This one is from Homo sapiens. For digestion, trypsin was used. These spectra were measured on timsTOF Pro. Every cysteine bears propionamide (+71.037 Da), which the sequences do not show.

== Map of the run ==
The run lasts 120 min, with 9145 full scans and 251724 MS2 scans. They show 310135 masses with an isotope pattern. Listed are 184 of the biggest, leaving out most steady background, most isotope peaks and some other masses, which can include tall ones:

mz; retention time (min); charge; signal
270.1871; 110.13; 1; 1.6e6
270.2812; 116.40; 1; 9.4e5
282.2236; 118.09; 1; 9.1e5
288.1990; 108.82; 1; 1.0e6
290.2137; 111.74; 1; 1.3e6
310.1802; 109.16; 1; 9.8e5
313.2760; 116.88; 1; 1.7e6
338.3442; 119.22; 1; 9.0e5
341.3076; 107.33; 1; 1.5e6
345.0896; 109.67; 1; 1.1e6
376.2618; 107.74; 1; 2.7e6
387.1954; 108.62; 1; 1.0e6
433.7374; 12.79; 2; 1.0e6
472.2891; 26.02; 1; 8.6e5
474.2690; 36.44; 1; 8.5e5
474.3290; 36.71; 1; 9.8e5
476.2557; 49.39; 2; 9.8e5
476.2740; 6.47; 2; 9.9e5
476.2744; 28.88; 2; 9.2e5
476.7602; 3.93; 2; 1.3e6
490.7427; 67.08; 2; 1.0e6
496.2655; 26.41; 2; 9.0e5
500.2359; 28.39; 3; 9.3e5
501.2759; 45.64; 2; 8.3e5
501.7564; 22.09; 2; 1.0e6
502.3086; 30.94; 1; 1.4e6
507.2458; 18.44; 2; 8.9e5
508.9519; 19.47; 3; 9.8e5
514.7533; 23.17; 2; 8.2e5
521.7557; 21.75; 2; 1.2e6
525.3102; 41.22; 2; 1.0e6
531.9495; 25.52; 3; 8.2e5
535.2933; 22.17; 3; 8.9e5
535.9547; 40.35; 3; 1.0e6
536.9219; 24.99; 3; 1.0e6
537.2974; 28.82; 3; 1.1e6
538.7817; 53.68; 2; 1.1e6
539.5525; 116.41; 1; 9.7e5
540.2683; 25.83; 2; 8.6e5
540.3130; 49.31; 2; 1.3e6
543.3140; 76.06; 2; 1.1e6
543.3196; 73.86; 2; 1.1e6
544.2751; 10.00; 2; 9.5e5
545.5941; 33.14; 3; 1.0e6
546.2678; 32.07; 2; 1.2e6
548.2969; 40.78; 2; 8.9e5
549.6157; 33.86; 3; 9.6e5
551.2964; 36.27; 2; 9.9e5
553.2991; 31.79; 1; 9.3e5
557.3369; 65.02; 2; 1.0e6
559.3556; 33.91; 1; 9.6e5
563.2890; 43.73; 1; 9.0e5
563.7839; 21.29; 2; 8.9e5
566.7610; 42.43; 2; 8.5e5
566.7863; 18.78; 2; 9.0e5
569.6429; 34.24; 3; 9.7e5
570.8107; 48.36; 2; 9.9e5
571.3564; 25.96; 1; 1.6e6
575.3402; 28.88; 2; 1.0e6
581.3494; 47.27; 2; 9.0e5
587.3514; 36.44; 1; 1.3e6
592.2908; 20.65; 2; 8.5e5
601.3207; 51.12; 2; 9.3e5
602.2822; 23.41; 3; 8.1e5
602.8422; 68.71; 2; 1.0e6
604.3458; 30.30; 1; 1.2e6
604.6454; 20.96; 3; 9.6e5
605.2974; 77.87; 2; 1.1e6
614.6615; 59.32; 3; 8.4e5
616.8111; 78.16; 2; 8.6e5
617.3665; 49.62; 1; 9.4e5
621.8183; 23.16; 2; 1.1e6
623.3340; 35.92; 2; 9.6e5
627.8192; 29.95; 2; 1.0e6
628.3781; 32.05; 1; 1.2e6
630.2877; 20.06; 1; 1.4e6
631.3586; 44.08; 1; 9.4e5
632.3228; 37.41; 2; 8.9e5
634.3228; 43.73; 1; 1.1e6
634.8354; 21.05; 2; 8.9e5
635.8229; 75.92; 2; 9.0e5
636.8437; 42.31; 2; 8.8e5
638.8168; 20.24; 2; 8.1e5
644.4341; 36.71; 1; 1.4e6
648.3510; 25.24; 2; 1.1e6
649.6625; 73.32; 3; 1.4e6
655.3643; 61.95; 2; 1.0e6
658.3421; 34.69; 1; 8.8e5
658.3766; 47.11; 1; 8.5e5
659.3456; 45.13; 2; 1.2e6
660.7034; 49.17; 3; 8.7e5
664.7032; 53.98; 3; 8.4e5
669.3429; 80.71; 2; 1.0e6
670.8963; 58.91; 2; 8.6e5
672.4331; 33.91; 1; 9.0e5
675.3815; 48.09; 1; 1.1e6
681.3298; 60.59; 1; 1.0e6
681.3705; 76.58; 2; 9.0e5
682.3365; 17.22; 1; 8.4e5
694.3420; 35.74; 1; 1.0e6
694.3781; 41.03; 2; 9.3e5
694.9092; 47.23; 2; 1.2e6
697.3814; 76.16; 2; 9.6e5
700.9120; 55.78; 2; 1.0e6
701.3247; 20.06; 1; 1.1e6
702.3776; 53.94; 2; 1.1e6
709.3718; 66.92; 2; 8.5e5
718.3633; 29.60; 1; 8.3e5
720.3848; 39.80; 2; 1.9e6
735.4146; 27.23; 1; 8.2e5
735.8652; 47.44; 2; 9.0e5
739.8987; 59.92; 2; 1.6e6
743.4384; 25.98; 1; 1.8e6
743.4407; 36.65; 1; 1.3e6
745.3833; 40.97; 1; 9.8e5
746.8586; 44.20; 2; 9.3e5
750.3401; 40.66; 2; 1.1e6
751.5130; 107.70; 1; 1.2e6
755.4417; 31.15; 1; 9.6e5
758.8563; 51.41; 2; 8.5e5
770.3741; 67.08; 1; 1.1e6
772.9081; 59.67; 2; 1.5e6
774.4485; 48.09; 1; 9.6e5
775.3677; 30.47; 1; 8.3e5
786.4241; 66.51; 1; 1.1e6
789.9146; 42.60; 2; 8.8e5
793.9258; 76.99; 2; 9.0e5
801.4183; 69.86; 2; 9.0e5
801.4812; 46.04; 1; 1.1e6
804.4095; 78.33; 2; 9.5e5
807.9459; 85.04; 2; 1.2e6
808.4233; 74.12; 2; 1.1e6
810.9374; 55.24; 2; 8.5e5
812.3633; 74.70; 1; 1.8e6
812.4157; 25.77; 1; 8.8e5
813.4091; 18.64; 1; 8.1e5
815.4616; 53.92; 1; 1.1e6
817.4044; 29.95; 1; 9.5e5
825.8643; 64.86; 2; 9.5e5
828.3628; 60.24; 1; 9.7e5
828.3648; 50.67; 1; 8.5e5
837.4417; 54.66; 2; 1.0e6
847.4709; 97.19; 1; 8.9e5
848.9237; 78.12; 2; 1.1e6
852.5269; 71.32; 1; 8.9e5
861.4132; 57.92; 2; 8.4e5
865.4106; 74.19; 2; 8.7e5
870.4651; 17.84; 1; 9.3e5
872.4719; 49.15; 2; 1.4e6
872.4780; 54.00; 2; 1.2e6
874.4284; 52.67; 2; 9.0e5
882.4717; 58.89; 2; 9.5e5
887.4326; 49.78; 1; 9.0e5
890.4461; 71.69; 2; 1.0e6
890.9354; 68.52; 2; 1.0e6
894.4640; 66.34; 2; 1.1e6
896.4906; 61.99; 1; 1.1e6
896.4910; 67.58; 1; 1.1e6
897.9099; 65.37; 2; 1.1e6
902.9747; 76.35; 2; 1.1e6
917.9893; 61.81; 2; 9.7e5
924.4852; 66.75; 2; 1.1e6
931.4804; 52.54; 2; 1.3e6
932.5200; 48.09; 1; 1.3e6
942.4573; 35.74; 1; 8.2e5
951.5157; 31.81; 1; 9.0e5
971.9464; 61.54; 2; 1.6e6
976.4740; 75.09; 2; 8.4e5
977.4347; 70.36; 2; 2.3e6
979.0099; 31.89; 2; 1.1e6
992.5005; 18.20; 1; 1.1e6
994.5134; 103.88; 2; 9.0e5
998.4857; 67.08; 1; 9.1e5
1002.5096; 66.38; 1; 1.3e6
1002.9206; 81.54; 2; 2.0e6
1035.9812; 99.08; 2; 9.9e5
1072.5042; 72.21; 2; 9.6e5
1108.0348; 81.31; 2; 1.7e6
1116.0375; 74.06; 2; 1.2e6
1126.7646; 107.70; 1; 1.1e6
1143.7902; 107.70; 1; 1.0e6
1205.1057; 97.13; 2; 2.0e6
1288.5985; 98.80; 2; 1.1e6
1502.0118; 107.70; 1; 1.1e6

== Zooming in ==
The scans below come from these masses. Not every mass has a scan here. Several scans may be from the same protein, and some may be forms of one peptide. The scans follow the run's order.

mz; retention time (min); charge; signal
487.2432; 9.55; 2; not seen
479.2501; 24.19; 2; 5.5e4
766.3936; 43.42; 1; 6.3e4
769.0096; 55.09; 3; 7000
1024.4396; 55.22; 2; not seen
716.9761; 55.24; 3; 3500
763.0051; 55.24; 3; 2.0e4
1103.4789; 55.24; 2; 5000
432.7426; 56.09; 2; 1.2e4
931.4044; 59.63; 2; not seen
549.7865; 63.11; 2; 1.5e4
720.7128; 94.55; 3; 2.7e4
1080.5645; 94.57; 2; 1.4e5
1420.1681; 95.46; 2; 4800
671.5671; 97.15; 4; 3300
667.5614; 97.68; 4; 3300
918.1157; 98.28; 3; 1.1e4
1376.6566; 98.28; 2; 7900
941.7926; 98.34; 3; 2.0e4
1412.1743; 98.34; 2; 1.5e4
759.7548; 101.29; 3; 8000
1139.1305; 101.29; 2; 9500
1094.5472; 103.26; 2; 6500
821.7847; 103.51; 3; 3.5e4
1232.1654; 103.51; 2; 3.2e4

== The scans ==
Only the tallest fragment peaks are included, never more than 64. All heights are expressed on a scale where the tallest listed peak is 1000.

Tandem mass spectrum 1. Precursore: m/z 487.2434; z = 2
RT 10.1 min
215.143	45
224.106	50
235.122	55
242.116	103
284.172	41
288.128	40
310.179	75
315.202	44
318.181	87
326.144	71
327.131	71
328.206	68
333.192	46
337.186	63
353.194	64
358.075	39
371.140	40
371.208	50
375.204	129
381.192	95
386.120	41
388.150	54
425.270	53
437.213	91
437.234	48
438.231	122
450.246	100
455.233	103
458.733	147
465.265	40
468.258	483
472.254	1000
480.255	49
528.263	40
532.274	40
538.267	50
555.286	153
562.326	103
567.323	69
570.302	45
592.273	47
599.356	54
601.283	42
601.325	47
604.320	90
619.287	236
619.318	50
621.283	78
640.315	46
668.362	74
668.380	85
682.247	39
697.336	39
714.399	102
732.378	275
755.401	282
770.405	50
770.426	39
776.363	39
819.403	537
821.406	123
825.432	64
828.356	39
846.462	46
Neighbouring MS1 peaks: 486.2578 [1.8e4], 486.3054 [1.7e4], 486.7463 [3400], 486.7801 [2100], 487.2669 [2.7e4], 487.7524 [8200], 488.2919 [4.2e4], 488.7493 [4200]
Candidates, best first:
1) GPSLM[Oxidation]PGGNK [98%]
Protein: 6-phosphogluconate dehydrogenase, decarboxylating (PGD, P52209)
Annotated peaks:
318.181,y3
375.204,y4
472.254,y5
619.287,y6
732.378,y7
819.403,y8
458.733,y9++
242.116,b3
455.233,y5-NH3
668.380,y7-CH4SO
224.106,b3-H2O
337.186,b4-H2O

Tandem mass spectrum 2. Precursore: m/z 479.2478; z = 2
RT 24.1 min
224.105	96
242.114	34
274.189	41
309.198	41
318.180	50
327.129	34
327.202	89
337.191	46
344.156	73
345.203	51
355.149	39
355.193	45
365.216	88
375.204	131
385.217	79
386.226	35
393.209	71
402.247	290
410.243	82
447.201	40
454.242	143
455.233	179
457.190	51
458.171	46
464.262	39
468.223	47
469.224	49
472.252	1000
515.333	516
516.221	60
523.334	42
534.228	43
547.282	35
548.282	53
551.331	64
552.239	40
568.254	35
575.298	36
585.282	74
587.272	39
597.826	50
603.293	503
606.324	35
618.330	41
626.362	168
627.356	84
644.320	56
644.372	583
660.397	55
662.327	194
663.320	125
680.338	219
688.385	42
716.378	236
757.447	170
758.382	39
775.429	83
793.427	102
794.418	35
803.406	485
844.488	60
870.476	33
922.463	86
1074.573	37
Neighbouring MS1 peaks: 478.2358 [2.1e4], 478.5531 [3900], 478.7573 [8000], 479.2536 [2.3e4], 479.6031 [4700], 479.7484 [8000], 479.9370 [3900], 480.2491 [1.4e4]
Relative to scan 1, the neutral mass is about 15.99 Da lighter. The peaks in common include scan 1's b3, y3, y4 and y5. Moved by the same mass: that scan's y6 to 603.293, y7 to 716.378, y8 to 803.406.
Candidates, best first:
1) GPSLMPGGNK [99%]
Protein: 6-phosphogluconate dehydrogenase, decarboxylating (PGD, P52209)
Annotated peaks:
318.180,y3
375.204,y4
472.252,y5
603.293,y6
716.378,y7
803.406,y8
242.114,b3
355.193,b4
455.233,y5-NH3
393.209,y8-H2O++
224.105,b3-H2O
337.191,b4-H2O
468.223,b5-H2O
327.202,a4

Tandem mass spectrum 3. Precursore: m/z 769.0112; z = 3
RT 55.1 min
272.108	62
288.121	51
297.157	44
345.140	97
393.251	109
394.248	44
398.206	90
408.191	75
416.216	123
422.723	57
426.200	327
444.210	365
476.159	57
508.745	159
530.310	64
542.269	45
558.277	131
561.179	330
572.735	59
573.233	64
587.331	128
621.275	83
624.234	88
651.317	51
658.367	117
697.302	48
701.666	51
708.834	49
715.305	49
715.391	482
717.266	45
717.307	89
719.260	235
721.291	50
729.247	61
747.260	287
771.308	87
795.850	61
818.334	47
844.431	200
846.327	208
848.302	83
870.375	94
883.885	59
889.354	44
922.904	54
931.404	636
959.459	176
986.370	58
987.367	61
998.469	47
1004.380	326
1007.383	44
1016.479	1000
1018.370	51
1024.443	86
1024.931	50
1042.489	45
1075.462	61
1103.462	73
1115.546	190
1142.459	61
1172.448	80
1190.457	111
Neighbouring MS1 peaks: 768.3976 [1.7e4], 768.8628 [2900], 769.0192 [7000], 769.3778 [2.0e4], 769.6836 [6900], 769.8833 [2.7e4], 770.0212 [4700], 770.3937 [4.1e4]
Candidates, best first:
1) VGTGEPCCDWVGDEGAGHFVK [99%]
Protein: 6-phosphogluconate dehydrogenase, decarboxylating (PGD, P52209)
Annotated peaks:
393.251,y3
530.310,y4
587.331,y5
658.367,y6
715.391,y7
844.431,y8
422.723,y8++
959.459,y9
1016.479,y10
508.745,y10++
1115.546,y11
558.277,y11++
651.317,y12++
708.834,y13++
795.850,y14++
931.404,y16++
1024.443,y18++
1103.462,y20++
444.210,b5
715.305,b7
889.354,b8
1004.380,b9
1190.457,b10
998.469,y10-H2O
297.157,b4-H2O
426.200,b5-H2O
697.302,b7-H2O
986.370,b9-H2O
1172.448,b10-H2O
416.216,a5
272.108,PC internal
288.121,TGE internal
345.140,GTGE internal
476.159,CDW internal
561.179,PCCD internal
747.260,PCCDW internal
846.327,PCCDWV internal
987.367,b9-H2O iso1

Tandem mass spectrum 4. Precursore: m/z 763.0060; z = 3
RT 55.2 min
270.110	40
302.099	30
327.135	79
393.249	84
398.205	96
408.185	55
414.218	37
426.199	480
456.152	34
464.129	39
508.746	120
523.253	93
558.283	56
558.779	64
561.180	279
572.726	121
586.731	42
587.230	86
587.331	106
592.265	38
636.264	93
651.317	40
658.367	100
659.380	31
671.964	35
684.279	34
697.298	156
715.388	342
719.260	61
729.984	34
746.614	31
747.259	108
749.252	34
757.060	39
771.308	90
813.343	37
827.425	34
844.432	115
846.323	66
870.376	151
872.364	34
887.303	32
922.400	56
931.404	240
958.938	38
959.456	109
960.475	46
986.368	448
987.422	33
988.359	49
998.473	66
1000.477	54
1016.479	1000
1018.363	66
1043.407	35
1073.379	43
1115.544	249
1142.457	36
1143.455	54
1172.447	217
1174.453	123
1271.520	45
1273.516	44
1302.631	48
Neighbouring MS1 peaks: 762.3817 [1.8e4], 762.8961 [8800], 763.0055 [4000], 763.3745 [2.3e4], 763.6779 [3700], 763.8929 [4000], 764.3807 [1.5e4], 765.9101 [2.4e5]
Compared with scan 3, the neutral mass is about 18.02 Da lighter. The peaks in common include scan 3's y8, y9, y10, y10++, y11, y11++, y12++ and y16++. Moved by the same mass: that scan's b5 to 426.199, b7 to 697.298, b9 to 986.368, b10 to 1172.447.
Candidates, best first:
1) VGT[Dehydrated]GEPCCDWVGDEGAGHFVK [55%]
2) VGTGE[Dehydrated]PCCDWVGDEGAGHFVK [30%]
Localization is not certain.
Protein: 6-phosphogluconate dehydrogenase, decarboxylating (PGD, P52209)
Annotated peaks under the best match:
393.249,y3
587.331,y5
658.367,y6
715.388,y7
844.432,y8
959.456,y9
1016.479,y10
508.746,y10++
1115.544,y11
558.283,y11++
651.317,y12++
931.404,y16++
729.984,y20+++
426.199,b5
523.253,b6
697.298,b7
986.368,b9
1172.447,b10
1271.520,b11
998.473,y10-H2O
922.400,y16-H2O++
408.185,b5-H2O
398.205,a5
270.110,T[Dehydrated]GE internal
302.099,GDE internal
464.129,CCD internal
561.180,PCCD internal
747.259,PCCDW internal
846.323,PCCDWV internal

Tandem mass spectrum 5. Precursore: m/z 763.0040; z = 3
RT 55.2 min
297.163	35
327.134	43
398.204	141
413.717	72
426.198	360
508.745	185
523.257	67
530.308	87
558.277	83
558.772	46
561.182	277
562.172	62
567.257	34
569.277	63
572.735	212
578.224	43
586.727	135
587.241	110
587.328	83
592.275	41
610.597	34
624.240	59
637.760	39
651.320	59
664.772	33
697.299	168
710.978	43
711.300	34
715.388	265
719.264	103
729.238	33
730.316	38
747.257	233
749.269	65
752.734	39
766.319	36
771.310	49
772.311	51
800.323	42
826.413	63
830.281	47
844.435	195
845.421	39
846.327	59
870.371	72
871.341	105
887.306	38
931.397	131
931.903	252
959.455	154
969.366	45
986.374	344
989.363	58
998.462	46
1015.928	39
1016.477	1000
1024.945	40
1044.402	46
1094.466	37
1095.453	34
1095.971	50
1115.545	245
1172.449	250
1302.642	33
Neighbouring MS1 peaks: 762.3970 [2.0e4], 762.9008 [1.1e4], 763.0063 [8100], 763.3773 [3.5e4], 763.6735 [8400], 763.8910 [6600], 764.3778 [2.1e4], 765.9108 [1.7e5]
Relative to scan 3, the neutral mass is about 18.02 Da lighter. Recurring here: that scan's y8, y9, y10, y10++, y11, y11++, y12++ and y16++. Shifted by that mass: that scan's b5 to 426.198, b7 to 697.299, b8 to 871.341, b9 to 986.374, b10 to 1172.449.
Candidates, best first:
1) VGT[Dehydrated]GEPCCDWVGDEGAGHFVK [55%]
2) VGTGE[Dehydrated]PCCDWVGDEGAGHFVK [30%]
Localization is not certain.
Protein: 6-phosphogluconate dehydrogenase, decarboxylating (PGD, P52209)
Annotated peaks under the best match:
530.308,y4
587.328,y5
715.388,y7
844.435,y8
959.455,y9
1016.477,y10
508.745,y10++
1115.545,y11
558.277,y11++
651.320,y12++
931.397,y16++
1094.466,y20++
426.198,b5
523.257,b6
697.299,b7
871.341,b8
986.374,b9
1172.449,b10
826.413,y8-H2O
413.717,y8-H2O++
998.462,y10-H2O
1015.928,y18-NH3++
398.204,a5
561.182,PCCD internal
747.257,PCCDW internal
846.327,PCCDWV internal
931.903,y16++ iso1

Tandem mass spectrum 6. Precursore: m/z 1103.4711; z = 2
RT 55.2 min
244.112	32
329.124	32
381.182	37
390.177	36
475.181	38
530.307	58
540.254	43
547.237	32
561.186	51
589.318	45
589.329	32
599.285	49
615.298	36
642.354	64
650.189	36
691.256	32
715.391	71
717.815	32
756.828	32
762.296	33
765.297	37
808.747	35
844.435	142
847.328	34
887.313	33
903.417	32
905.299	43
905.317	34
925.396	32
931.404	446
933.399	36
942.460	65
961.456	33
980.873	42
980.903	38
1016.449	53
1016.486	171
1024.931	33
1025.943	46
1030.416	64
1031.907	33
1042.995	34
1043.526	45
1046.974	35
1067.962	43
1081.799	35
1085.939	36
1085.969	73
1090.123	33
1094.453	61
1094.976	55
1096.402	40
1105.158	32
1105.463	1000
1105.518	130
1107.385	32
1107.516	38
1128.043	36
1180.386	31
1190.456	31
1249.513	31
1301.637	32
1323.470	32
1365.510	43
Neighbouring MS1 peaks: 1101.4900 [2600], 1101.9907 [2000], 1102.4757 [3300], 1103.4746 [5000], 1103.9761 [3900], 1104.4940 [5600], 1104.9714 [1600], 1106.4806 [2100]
Against scan 3, this peptide measures about 99.08 Da lighter. Recurring here: scan 3's y4, y7, y8, y10 and y16++. Moved by the same mass: scan 3's b9 to 905.317 (b8 here).
Candidates, best first:
1) GTGEPCCDWVGDEGAGHFVK [90%]
Protein: 6-phosphogluconate dehydrogenase, decarboxylating (PGD, P52209)
Annotated peaks:
530.307,y4
715.391,y7
844.435,y8
1016.486,y10
1301.637,y12
931.404,y16++
905.317,b8
1190.456,b10
980.873,b18++
1030.416,b19++
887.313,b8-H2O
1094.453,parent-H2O++
1094.976,parent-NH3++

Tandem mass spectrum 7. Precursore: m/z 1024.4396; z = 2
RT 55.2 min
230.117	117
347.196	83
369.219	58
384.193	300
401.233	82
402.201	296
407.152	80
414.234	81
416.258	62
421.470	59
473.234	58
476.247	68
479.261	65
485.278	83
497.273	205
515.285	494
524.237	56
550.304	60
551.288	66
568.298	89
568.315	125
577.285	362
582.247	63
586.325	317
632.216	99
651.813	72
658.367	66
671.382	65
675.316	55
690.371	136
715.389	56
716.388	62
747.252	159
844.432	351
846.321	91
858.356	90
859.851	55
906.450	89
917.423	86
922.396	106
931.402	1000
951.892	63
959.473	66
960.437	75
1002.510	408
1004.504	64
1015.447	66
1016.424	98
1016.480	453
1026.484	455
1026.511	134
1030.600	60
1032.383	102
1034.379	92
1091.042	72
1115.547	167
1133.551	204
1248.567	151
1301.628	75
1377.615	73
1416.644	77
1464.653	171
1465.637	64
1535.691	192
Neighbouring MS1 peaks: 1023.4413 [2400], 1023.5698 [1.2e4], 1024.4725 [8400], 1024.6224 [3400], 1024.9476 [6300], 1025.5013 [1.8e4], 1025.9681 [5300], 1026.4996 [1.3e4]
Compared with scan 6, the neutral mass is about 158.06 Da lighter. The peaks in common include scan 6's y7, y8, y10, y12 and y16++. Shifted by that mass: that scan's b10 to 1032.383 (b8 here).
Candidates, best first:
1) GEPCCDWVGDEGAGHFVK [99%]
Protein: 6-phosphogluconate dehydrogenase, decarboxylating (PGD, P52209)
Annotated peaks:
658.367,y6
715.389,y7
844.432,y8
1016.480,y10
1115.547,y11
1301.628,y12
1416.644,y13
931.402,y16++
632.216,b5
1032.383,b8
922.396,y16-H2O++

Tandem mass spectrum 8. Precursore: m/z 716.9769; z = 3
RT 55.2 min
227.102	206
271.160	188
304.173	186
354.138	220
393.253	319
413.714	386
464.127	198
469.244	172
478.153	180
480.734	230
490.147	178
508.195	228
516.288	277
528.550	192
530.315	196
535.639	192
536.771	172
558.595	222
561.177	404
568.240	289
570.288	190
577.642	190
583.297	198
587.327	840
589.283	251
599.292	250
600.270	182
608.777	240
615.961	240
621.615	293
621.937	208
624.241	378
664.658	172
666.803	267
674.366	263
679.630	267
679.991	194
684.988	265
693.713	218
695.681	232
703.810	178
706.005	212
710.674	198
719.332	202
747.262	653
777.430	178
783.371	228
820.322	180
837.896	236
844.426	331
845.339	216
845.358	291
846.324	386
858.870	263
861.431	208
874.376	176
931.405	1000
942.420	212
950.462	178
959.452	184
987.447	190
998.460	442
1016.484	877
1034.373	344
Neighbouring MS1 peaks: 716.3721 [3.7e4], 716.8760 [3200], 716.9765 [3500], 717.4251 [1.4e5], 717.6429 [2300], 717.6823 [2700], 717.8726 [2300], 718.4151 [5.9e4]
Compared with scan 6, the neutral mass is about 57.02 Da lighter. The two peak together, so the shorter may have broken off the longer in the ion source. The peaks in common include that scan's y4, y8, y10 and y16++.
Candidates, best first:
1) TGEPCCDWVGDEGAGHFVK [90%]
Protein: 6-phosphogluconate dehydrogenase, decarboxylating (PGD, P52209)
Annotated peaks:
393.253,y3
530.315,y4
587.327,y5
844.426,y8
959.452,y9
1016.484,y10
931.405,y16++
1034.373,b8
413.714,y8-H2O++
942.420,y9-NH3
998.460,y10-H2O
874.376,y15-NH3++
464.127,CCD internal
561.177,PCCD internal
747.262,PCCDW internal
846.324,PCCDWV internal

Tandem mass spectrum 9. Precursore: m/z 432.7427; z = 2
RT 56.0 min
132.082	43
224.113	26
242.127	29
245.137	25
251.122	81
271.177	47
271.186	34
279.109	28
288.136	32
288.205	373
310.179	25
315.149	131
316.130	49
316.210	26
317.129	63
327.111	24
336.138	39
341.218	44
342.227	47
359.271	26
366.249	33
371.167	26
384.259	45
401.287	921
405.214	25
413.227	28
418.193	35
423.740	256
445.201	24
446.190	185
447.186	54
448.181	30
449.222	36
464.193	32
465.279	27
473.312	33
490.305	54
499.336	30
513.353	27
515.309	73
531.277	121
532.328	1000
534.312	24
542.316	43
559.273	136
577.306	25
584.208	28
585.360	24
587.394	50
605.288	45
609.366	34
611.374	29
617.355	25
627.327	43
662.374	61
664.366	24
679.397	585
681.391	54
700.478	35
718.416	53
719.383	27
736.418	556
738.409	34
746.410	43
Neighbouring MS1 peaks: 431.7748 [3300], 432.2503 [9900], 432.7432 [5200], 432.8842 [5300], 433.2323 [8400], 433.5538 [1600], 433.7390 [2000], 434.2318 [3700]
Candidates, best first:
1) QGFMLLR [99%]
Protein: 6-phosphogluconate dehydrogenase, decarboxylating (PGD, P52209)
Annotated peaks:
288.205,y2
401.287,y3
532.328,y4
679.397,y5
736.418,y6
464.193,b4
271.177,y2-NH3
384.259,y3-NH3
662.374,y5-NH3
315.149,b3-H2O
316.130,b3-NH3
446.190,b4-H2O
559.273,b5-H2O
423.740,parent-H2O++
336.138,GFM internal
449.222,GFML internal

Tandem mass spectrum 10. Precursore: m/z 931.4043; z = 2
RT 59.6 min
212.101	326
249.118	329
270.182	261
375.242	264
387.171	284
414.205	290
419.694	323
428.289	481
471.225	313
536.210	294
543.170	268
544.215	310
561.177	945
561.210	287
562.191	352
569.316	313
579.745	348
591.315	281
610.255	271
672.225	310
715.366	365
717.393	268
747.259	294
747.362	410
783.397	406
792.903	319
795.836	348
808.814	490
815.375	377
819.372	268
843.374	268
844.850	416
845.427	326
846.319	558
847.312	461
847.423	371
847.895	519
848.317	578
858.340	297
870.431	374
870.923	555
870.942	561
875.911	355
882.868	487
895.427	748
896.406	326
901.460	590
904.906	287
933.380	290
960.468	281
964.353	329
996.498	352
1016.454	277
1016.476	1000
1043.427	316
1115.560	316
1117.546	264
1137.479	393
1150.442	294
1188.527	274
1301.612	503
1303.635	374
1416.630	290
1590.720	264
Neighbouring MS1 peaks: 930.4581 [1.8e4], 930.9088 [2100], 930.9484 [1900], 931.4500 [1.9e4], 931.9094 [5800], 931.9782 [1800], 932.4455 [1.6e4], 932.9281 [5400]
Against scan 7, this peptide measures about 186.07 Da lighter. Shared peaks include that scan's y10, y11, y12 and y13. Moved by the same mass: that scan's b8 to 846.319 (b6 here).
Candidates, best first:
1) PCCDWVGDEGAGHFVK [98%]
Protein: 6-phosphogluconate dehydrogenase, decarboxylating (PGD, P52209)
Annotated peaks:
1016.476,y10
1115.560,y11
1301.612,y12
1416.630,y13
1590.720,y14
882.868,y15++
561.177,b4
747.259,b5
846.319,b6
808.814,b14++
858.340,b15++
414.205,y8-NH3++
471.225,y9-H2O++
543.170,b4-H2O

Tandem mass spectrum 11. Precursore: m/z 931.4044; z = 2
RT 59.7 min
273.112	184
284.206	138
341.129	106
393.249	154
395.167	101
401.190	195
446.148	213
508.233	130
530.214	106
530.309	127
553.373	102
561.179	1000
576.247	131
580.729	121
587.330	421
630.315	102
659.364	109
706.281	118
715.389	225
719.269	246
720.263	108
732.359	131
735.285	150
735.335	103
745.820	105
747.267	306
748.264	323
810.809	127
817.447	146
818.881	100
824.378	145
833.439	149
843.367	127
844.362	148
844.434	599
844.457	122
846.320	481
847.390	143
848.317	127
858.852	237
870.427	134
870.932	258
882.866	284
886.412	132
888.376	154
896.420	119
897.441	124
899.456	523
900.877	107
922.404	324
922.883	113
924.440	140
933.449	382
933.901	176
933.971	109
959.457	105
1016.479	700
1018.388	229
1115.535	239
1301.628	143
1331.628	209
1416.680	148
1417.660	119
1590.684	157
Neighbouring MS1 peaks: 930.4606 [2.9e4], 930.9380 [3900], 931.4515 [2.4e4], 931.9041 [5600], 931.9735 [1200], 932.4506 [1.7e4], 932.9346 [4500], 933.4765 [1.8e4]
The same precursor as scan 10 and at about the same time. The peaks in common include that scan's b4, b5, b6, y10, y11, y12 and y15++.
Candidates, best first:
1) PCCDWVGDEGAGHFVK [99%]
Protein: 6-phosphogluconate dehydrogenase, decarboxylating (PGD, P52209)
Annotated peaks:
393.249,y3
530.309,y4
587.330,y5
715.389,y7
844.434,y8
959.457,y9
1016.479,y10
1115.535,y11
1301.628,y12
1416.680,y13
1590.684,y14
882.866,y15++
446.148,b3
561.179,b4
747.267,b5
846.320,b6
1018.388,b8
735.285,b13++
719.269,a5
922.404,parent-H2O++
922.883,parent-NH3++

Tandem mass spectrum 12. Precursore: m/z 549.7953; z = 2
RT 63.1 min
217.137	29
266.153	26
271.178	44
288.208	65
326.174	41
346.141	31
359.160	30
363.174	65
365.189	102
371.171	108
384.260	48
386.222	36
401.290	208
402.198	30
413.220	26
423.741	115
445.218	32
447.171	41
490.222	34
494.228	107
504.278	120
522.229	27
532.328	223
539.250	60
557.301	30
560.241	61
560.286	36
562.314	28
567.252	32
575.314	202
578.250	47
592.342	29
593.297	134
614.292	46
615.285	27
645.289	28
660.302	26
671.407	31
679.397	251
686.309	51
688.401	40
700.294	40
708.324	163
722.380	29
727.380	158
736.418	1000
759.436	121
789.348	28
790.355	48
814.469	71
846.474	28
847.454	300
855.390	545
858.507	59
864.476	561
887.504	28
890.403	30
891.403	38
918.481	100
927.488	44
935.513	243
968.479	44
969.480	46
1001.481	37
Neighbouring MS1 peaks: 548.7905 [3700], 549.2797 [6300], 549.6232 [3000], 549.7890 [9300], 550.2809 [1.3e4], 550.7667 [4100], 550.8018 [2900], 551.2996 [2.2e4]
Relative to scan 9, the neutral mass is about 234.11 Da heavier. Recurring here: scan 9's y3, y4, y5 and y6.
Candidates, best first:
1) YAQGFMLLR [99%]
Protein: 6-phosphogluconate dehydrogenase, decarboxylating (PGD, P52209)
Annotated peaks:
401.290,y3
532.328,y4
679.397,y5
736.418,y6
864.476,y7
935.513,y8
567.252,b5
271.178,y2-NH3
384.260,y3-NH3
847.454,y7-NH3
918.481,y8-NH3
346.141,b3-NH3

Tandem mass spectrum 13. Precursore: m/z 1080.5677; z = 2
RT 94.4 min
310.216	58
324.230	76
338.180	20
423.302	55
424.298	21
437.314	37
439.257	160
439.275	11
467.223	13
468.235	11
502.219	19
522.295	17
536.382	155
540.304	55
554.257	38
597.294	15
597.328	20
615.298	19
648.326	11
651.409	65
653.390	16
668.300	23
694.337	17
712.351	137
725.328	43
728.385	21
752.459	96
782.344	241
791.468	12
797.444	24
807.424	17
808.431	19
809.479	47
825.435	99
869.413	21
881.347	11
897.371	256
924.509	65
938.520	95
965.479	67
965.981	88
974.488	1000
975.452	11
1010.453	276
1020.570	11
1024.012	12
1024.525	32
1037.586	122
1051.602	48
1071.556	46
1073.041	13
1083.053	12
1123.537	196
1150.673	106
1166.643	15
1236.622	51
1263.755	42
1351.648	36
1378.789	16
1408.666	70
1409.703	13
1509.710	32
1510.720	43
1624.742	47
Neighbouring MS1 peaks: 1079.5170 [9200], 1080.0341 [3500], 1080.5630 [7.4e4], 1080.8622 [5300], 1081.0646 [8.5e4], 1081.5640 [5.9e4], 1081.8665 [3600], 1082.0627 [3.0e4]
Candidates, best first:
1) LVPLLDTGDIIIDGGNSEYR [99%]
Protein: 6-phosphogluconate dehydrogenase, decarboxylating (PGD, P52209)
Annotated peaks:
338.180,y2
467.223,y3
554.257,y4
668.300,y5
725.328,y6
782.344,y7
897.371,y8
1010.453,y9
1123.537,y10
1236.622,y11
1351.648,y12
1408.666,y13
1509.710,y14
1624.742,y15
869.413,y16++
974.488,y18++
1024.012,y19++
310.216,b3
423.302,b4
536.382,b5
651.409,b6
752.459,b7
809.479,b8
924.509,b9
1037.586,b10
1150.673,b11
1263.755,b12
1378.789,b13
965.479,y18-H2O++
965.981,y18-NH3++
791.468,b8-H2O
1071.556,parent-H2O++
324.230,PLL internal
439.257,PLLD internal
540.304,PLLDT internal
597.328,PLLDTG internal
1510.720,y14 iso1

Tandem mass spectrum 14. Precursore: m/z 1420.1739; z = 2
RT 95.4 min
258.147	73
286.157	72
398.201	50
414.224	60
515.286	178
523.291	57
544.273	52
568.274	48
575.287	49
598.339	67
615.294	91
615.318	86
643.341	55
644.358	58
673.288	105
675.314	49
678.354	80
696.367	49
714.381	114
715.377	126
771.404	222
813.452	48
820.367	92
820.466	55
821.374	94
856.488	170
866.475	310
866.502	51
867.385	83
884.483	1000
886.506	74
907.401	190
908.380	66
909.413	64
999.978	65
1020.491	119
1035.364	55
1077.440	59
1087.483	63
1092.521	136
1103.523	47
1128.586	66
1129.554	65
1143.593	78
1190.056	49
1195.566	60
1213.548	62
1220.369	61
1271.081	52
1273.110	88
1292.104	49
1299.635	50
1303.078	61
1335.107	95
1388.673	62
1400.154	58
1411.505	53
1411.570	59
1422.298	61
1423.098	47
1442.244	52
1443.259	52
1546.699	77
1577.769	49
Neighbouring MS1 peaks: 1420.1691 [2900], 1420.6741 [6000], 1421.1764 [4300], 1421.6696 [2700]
Candidates, best first:
1) AVSTGVQAGIPM[Oxidation]PCFTTALSFYDGYR [90%]
Protein: 6-phosphogluconate dehydrogenase, decarboxylating (PGD, P52209)
Annotated peaks:
673.288,y5
820.367,y6
907.401,y7
1020.491,y8
1335.107,y24++
258.147,b3
515.286,b6
643.341,b7
714.381,b8
771.404,b9
884.483,b10
1128.586,b12
398.201,b5-H2O
696.367,b8-H2O
866.475,b10-H2O
856.488,a10
821.374,y6 iso1

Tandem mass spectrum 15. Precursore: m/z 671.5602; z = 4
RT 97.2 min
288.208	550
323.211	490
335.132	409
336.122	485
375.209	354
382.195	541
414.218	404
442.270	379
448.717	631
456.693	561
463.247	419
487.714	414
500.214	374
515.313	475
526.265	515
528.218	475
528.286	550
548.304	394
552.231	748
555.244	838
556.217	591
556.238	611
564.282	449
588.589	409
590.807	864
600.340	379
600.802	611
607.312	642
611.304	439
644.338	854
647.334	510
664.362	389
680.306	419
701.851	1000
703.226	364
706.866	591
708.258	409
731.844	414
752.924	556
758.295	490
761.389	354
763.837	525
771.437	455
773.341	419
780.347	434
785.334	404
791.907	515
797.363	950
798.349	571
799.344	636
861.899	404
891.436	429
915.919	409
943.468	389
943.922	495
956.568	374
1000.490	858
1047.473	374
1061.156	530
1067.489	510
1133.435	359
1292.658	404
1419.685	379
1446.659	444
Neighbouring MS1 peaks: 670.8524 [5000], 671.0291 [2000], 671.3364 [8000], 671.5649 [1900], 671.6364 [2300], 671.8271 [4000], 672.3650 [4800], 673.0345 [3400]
Candidates, best first:
1) M[Oxidation]VHN[Deamidated]GIEYGDMQLICEAYHLMK [35%]
Protein: 6-phosphogluconate dehydrogenase, decarboxylating (PGD, P52209), if the peptide is right
Annotated peaks:
528.286,y4
891.436,y7
1419.685,y11
861.899,y14++
556.217,b5
798.349,b7
1133.435,b10
1047.473,y8-H2O
701.851,y11-NH3++
780.347,b7-H2O
528.218,a5

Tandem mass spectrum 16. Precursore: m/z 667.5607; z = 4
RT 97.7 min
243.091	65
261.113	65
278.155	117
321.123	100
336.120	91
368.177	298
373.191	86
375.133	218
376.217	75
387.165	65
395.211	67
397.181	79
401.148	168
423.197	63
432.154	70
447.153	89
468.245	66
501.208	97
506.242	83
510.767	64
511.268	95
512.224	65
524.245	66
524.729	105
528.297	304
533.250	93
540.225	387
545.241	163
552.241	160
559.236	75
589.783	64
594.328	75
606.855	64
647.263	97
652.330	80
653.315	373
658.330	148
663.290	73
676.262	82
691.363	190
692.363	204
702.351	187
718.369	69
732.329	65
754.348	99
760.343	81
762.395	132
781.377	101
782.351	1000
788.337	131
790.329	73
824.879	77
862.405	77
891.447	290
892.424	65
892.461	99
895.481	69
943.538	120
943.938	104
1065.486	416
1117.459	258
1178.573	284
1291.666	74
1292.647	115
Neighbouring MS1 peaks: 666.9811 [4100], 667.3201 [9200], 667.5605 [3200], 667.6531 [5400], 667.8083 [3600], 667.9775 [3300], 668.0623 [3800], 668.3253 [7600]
Candidates, best first:
1) MVHN[Deamidated]GIEYGDMQLICEAYHLMK [95%]
Protein: 6-phosphogluconate dehydrogenase, decarboxylating (PGD, P52209)
Annotated peaks:
278.155,y2
528.297,y4
691.363,y5
762.395,y6
891.447,y7
1065.486,y8
533.250,y8++
1178.573,y9
589.783,y9++
1291.666,y10
368.177,b3
540.225,b5
653.315,b6
782.351,b7
1117.459,b10
559.236,b10++
511.268,y4-NH3
373.191,y6-NH3++
524.245,y8-H2O++
524.729,y8-NH3++
824.879,y13-NH3++
663.290,parent-NH3++++
336.120,YGD internal
375.133,DMQ internal
423.197,HN[Deamidated]GI internal
432.154,GDMQ internal
501.208,EAYH internal

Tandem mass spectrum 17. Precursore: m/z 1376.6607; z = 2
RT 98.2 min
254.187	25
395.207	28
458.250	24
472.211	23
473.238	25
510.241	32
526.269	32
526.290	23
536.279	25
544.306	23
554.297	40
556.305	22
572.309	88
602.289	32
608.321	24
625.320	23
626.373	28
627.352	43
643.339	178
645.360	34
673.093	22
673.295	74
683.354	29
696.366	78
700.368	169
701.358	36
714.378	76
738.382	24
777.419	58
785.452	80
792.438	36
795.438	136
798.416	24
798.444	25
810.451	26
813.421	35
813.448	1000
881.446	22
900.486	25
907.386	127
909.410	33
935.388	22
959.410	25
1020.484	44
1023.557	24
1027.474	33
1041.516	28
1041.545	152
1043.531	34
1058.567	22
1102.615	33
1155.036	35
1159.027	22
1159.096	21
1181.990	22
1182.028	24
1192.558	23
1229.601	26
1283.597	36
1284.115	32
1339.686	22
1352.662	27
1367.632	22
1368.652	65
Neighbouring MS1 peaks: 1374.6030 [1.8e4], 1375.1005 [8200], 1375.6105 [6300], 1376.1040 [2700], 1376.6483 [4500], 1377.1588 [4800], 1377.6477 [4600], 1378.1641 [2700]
Compared with scan 14, this peptide measures about 87.03 Da lighter. Shared peaks include that scan's y5, y7 and y8. Shifted by that mass: that scan's b12 to 1041.545 (b11 here).
Candidates, best first:
1) VSTGVQAGIPMPCFTTALSFYDGYR [99%]
Protein: 6-phosphogluconate dehydrogenase, decarboxylating (PGD, P52209)
Annotated peaks:
395.207,y3
673.295,y5
907.386,y7
1020.484,y8
1192.558,y10
1155.036,y20++
1283.597,y23++
572.309,b6
643.339,b7
700.368,b8
813.448,b9
1041.545,b11
554.297,b6-H2O
625.320,b7-H2O
795.438,b9-H2O
544.306,a6
785.452,a9
1367.632,parent-H2O++

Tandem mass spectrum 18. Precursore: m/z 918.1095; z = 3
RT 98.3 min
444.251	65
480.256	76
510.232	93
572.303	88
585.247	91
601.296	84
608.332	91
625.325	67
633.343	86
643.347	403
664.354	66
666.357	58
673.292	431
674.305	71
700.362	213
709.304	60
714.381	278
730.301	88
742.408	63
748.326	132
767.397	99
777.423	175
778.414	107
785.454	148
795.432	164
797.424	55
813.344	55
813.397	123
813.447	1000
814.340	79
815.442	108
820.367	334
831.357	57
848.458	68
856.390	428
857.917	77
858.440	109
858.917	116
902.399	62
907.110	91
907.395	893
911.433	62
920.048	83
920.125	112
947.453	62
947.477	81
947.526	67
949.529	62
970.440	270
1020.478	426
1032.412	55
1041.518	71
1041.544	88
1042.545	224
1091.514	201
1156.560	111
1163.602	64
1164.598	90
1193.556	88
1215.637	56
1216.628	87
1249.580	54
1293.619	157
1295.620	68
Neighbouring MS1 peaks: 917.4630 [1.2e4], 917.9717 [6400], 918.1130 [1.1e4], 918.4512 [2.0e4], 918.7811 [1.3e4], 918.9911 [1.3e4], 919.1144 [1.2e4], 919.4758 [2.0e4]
Same neutral mass as scan 17, at another charge and at about the same time. The peaks in common include that scan's b6, b7, b8, b9, b11, y5, y7 and y8.
Candidates, best first:
1) VSTGVQAGIPMPCFTTALSFYDGYR [99%]
Protein: 6-phosphogluconate dehydrogenase, decarboxylating (PGD, P52209)
Annotated peaks:
510.232,y4
673.292,y5
820.367,y6
907.395,y7
1020.478,y8
1091.514,y9
1293.619,y11
856.390,y14++
970.440,y16++
444.251,b5
572.303,b6
643.347,b7
700.362,b8
813.447,b9
1041.544,b11
625.325,b7-H2O
795.432,b9-H2O
1295.620,b13-NH3
785.454,a9

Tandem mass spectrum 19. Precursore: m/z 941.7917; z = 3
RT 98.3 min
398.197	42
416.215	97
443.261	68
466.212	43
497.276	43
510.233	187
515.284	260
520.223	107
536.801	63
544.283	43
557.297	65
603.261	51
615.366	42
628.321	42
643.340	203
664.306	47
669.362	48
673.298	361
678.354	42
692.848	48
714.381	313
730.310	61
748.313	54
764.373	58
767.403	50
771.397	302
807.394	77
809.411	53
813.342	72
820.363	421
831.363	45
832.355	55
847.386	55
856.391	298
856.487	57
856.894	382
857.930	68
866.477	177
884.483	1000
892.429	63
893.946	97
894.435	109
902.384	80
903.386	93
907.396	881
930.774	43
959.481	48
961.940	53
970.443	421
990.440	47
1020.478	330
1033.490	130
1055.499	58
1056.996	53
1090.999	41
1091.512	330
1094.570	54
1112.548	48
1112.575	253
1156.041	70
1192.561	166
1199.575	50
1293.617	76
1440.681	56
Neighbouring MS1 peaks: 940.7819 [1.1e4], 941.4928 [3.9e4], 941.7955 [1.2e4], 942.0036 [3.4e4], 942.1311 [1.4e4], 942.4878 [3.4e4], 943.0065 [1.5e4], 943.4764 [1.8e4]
Compared with scan 14, this peptide measures about 15.98 Da lighter. Shared peaks include that scan's b7, b8, b9, b10, y5, y6, y7 and y8.
Candidates, best first:
1) AVSTGVQAGIPMPCFTTALSFYDGYR [99%]
Protein: 6-phosphogluconate dehydrogenase, decarboxylating (PGD, P52209)
Annotated peaks:
510.233,y4
673.298,y5
820.363,y6
907.396,y7
1020.478,y8
1091.512,y9
1192.561,y10
1293.617,y11
1440.681,y12
856.391,y14++
970.443,y16++
1055.499,y18++
1090.999,y19++
416.215,b5
515.284,b6
643.340,b7
714.381,b8
771.397,b9
884.483,b10
1112.575,b12
847.386,y14-H2O++
961.940,y16-NH3++
398.197,b5-H2O
497.276,b6-H2O
866.477,b10-H2O
1094.570,b12-H2O
856.487,a10
520.223,PCFT internal
748.313,PMPCFT internal
856.894,y14++ iso1

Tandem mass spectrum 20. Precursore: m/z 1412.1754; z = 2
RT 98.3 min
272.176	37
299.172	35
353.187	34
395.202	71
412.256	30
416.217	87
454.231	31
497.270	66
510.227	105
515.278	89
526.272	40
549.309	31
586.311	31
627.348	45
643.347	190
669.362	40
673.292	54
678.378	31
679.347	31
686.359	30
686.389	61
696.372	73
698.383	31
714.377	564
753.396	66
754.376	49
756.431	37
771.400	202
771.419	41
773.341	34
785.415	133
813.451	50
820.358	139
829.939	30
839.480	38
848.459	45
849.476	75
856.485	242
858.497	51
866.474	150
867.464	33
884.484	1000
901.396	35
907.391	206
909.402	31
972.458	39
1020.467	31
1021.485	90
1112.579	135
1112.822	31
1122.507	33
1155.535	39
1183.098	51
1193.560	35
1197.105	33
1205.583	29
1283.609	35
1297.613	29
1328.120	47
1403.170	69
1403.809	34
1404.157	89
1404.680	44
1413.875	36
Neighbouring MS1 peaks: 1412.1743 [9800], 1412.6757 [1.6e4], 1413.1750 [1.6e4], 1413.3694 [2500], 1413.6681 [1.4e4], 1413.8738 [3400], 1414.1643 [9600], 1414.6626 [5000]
The same neutral mass as scan 19, at another charge and at about the same time. Shared peaks include that scan's b9, b10, b12, y4, y5, y6, y7 and y8.
Candidates, best first:
1) AVSTGVQAGIPMPCFTTALSFYDGYR [99%]
Protein: 6-phosphogluconate dehydrogenase, decarboxylating (PGD, P52209)
Annotated peaks:
395.202,y3
510.227,y4
673.292,y5
820.358,y6
907.391,y7
1020.467,y8
1283.609,y23++
416.217,b5
515.278,b6
643.347,b7
714.377,b8
771.400,b9
884.484,b10
1112.579,b12
497.270,b6-H2O
696.372,b8-H2O
753.396,b9-H2O
754.376,b9-NH3
866.474,b10-H2O
867.464,b10-NH3
856.485,a10
1403.170,parent-H2O++
299.172,VQA internal

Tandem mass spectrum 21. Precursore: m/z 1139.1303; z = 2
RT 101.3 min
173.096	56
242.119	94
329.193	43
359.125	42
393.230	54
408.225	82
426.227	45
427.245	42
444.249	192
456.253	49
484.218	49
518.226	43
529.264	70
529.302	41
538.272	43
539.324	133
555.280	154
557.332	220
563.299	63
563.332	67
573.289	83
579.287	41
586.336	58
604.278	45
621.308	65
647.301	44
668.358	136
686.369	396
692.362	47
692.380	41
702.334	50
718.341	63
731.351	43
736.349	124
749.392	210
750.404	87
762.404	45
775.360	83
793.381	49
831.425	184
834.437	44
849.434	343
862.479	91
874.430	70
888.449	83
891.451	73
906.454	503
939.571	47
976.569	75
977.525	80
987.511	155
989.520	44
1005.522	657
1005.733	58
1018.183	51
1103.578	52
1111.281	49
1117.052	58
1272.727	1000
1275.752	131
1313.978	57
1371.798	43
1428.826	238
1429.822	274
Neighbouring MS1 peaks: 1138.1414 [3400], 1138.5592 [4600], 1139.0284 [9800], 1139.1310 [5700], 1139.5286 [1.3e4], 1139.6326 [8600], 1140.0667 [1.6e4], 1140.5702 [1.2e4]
Candidates, best first:
1) TAISALEYGVPVTLIGEAVFAR [99%]
Protein: 6-phosphogluconate dehydrogenase, decarboxylating (PGD, P52209)
Annotated peaks:
393.230,y3
563.332,y5
692.380,y6
749.392,y7
862.479,y8
1272.727,y12
1371.798,y13
1428.826,y14
444.249,b5
557.332,b6
686.369,b7
849.434,b8
906.454,b9
1005.522,b10
426.227,b5-H2O
539.324,b6-H2O
668.358,b7-H2O
831.425,b8-H2O
888.449,b9-H2O
987.511,b10-H2O
977.525,a10
1429.822,y14 iso1

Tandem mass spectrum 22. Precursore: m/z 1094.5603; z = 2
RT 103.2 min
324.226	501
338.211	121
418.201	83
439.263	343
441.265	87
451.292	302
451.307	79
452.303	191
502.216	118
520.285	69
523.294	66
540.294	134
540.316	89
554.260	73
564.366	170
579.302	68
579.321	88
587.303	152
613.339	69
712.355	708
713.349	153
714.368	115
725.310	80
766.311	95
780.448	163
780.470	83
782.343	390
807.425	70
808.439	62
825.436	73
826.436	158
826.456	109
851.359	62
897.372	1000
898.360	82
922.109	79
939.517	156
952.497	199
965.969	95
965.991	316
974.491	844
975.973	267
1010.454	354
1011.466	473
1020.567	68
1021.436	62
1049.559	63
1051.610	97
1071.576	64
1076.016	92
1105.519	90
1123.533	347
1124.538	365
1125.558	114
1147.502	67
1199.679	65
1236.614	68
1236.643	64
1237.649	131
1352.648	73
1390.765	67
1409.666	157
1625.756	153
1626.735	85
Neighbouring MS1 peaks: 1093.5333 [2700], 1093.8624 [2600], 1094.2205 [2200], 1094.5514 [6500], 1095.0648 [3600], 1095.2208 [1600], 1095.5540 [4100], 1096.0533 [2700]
Against scan 13, the neutral mass is about 27.99 Da heavier. The peaks in common include scan 13's y4, y7, y8, y9, y10, y11 and y18++. Shifted by that mass: that scan's b4 to 451.292, b5 to 564.366, b7 to 780.448, b9 to 952.497.
Candidates, best first:
1) [Formyl]-LVPLLDTGDIIIDGGNSEYR [90%]
Protein: 6-phosphogluconate dehydrogenase, decarboxylating (PGD, P52209)
Annotated peaks:
554.260,y4
725.310,y6
782.343,y7
897.372,y8
1010.454,y9
1123.533,y10
1236.614,y11
974.491,y18++
338.211,b3
451.292,b4
564.366,b5
780.448,b7
952.497,b9
1105.519,y10-H2O
965.969,y18-NH3++
324.226,PLL internal
1124.538,y10 iso1

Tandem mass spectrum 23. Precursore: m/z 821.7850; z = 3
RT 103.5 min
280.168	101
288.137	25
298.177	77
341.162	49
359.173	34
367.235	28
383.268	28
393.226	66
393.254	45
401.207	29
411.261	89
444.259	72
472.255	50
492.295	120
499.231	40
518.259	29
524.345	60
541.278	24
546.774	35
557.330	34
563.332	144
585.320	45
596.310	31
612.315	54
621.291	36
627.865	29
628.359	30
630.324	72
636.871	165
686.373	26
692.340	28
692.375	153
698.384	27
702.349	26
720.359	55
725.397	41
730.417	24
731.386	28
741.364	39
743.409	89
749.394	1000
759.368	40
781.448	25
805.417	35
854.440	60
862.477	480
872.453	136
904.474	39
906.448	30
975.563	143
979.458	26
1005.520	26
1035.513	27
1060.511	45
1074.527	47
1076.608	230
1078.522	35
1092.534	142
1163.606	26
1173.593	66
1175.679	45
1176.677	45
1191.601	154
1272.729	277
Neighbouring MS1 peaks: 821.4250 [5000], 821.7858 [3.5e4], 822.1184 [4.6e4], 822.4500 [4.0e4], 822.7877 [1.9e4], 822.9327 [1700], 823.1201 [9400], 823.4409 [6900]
Compared with scan 21, the neutral mass is about 186.09 Da heavier. The peaks in common include that scan's y3, y5, y6, y7, y8 and y12. Shifted by that mass: scan 21's b5 to 630.324 (b6 here), b6 to 743.409 (b7 here), b7 to 872.453 (b8 here), b8 to 1035.513 (b9 here), b9 to 1092.534 (b10 here).
Candidates, best first:
1) WTAISALEYGVPVTLIGEAVFAR [98%]
Protein: 6-phosphogluconate dehydrogenase, decarboxylating (PGD, P52209)
Annotated peaks:
393.226,y3
492.295,y4
563.332,y5
692.375,y6
749.394,y7
862.477,y8
975.563,y9
1076.608,y10
1175.679,y11
1272.729,y12
636.871,y12++
288.137,b2
359.173,b3
472.255,b4
630.324,b6
743.409,b7
872.453,b8
1035.513,b9
1092.534,b10
1191.601,b11
731.386,y7-H2O
627.865,y12-H2O++
628.359,y12-NH3++
341.162,b3-H2O
541.278,b5-H2O
612.315,b6-H2O
725.397,b7-H2O
854.440,b8-H2O
1074.527,b10-H2O
1173.593,b11-H2O
444.259,a4
1163.606,a11
280.168,PVT-H2O internal
298.177,PVT internal
411.261,PVTL internal
524.345,PVTLI internal
1176.677,y11 iso1

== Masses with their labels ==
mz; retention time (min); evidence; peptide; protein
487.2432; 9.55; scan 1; GPSLM[Oxidation]PGGNK; PGD
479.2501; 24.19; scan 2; GPSLMPGGNK; PGD
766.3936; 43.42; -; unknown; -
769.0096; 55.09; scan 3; VGTGEPCCDWVGDEGAGHFVK; PGD
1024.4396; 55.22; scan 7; GEPCCDWVGDEGAGHFVK; PGD
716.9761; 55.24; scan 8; TGEPCCDWVGDEGAGHFVK; PGD
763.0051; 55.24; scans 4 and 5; VGT[Dehydrated]GEPCCDWVGDEGAGHFVK (site uncertain); PGD
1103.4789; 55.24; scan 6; GTGEPCCDWVGDEGAGHFVK; PGD
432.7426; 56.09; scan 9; QGFMLLR; PGD
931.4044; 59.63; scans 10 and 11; PCCDWVGDEGAGHFVK; PGD
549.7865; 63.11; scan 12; YAQGFMLLR; PGD
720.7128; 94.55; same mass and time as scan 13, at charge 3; LVPLLDTGDIIIDGGNSEYR; PGD
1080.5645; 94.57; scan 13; LVPLLDTGDIIIDGGNSEYR; PGD
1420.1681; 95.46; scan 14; AVSTGVQAGIPM[Oxidation]PCFTTALSFYDGYR; PGD
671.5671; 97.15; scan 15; M[Oxidation]VHN[Deamidated]GIEYGDMQLICEAYHLMK (only a guess); PGD, if the peptide is right
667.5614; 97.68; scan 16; MVHN[Deamidated]GIEYGDMQLICEAYHLMK; PGD
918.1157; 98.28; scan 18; VSTGVQAGIPMPCFTTALSFYDGYR; PGD
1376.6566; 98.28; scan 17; VSTGVQAGIPMPCFTTALSFYDGYR; PGD
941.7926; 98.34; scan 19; AVSTGVQAGIPMPCFTTALSFYDGYR; PGD
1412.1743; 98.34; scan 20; AVSTGVQAGIPMPCFTTALSFYDGYR; PGD
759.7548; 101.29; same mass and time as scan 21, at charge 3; TAISALEYGVPVTLIGEAVFAR; PGD
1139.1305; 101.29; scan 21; TAISALEYGVPVTLIGEAVFAR; PGD
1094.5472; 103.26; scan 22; [Formyl]-LVPLLDTGDIIIDGGNSEYR; PGD
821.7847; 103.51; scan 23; WTAISALEYGVPVTLIGEAVFAR; PGD
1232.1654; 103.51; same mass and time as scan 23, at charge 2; WTAISALEYGVPVTLIGEAVFAR; PGD

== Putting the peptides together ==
- Scans 1, 2, 3, 4, 5, 6, 7, 8, 9, 10, 11, 12, 13, 14, 16, 17, 18, 19, 20, 21, 22 and 23: 14 peptides of 6-phosphogluconate dehydrogenase, decarboxylating (PGD, P52209). These scans cover residues 88-107, 138-147, 164-206, 266-288, 335-343 and 409-434 of its 483 residues. Scan 15 may belong here too.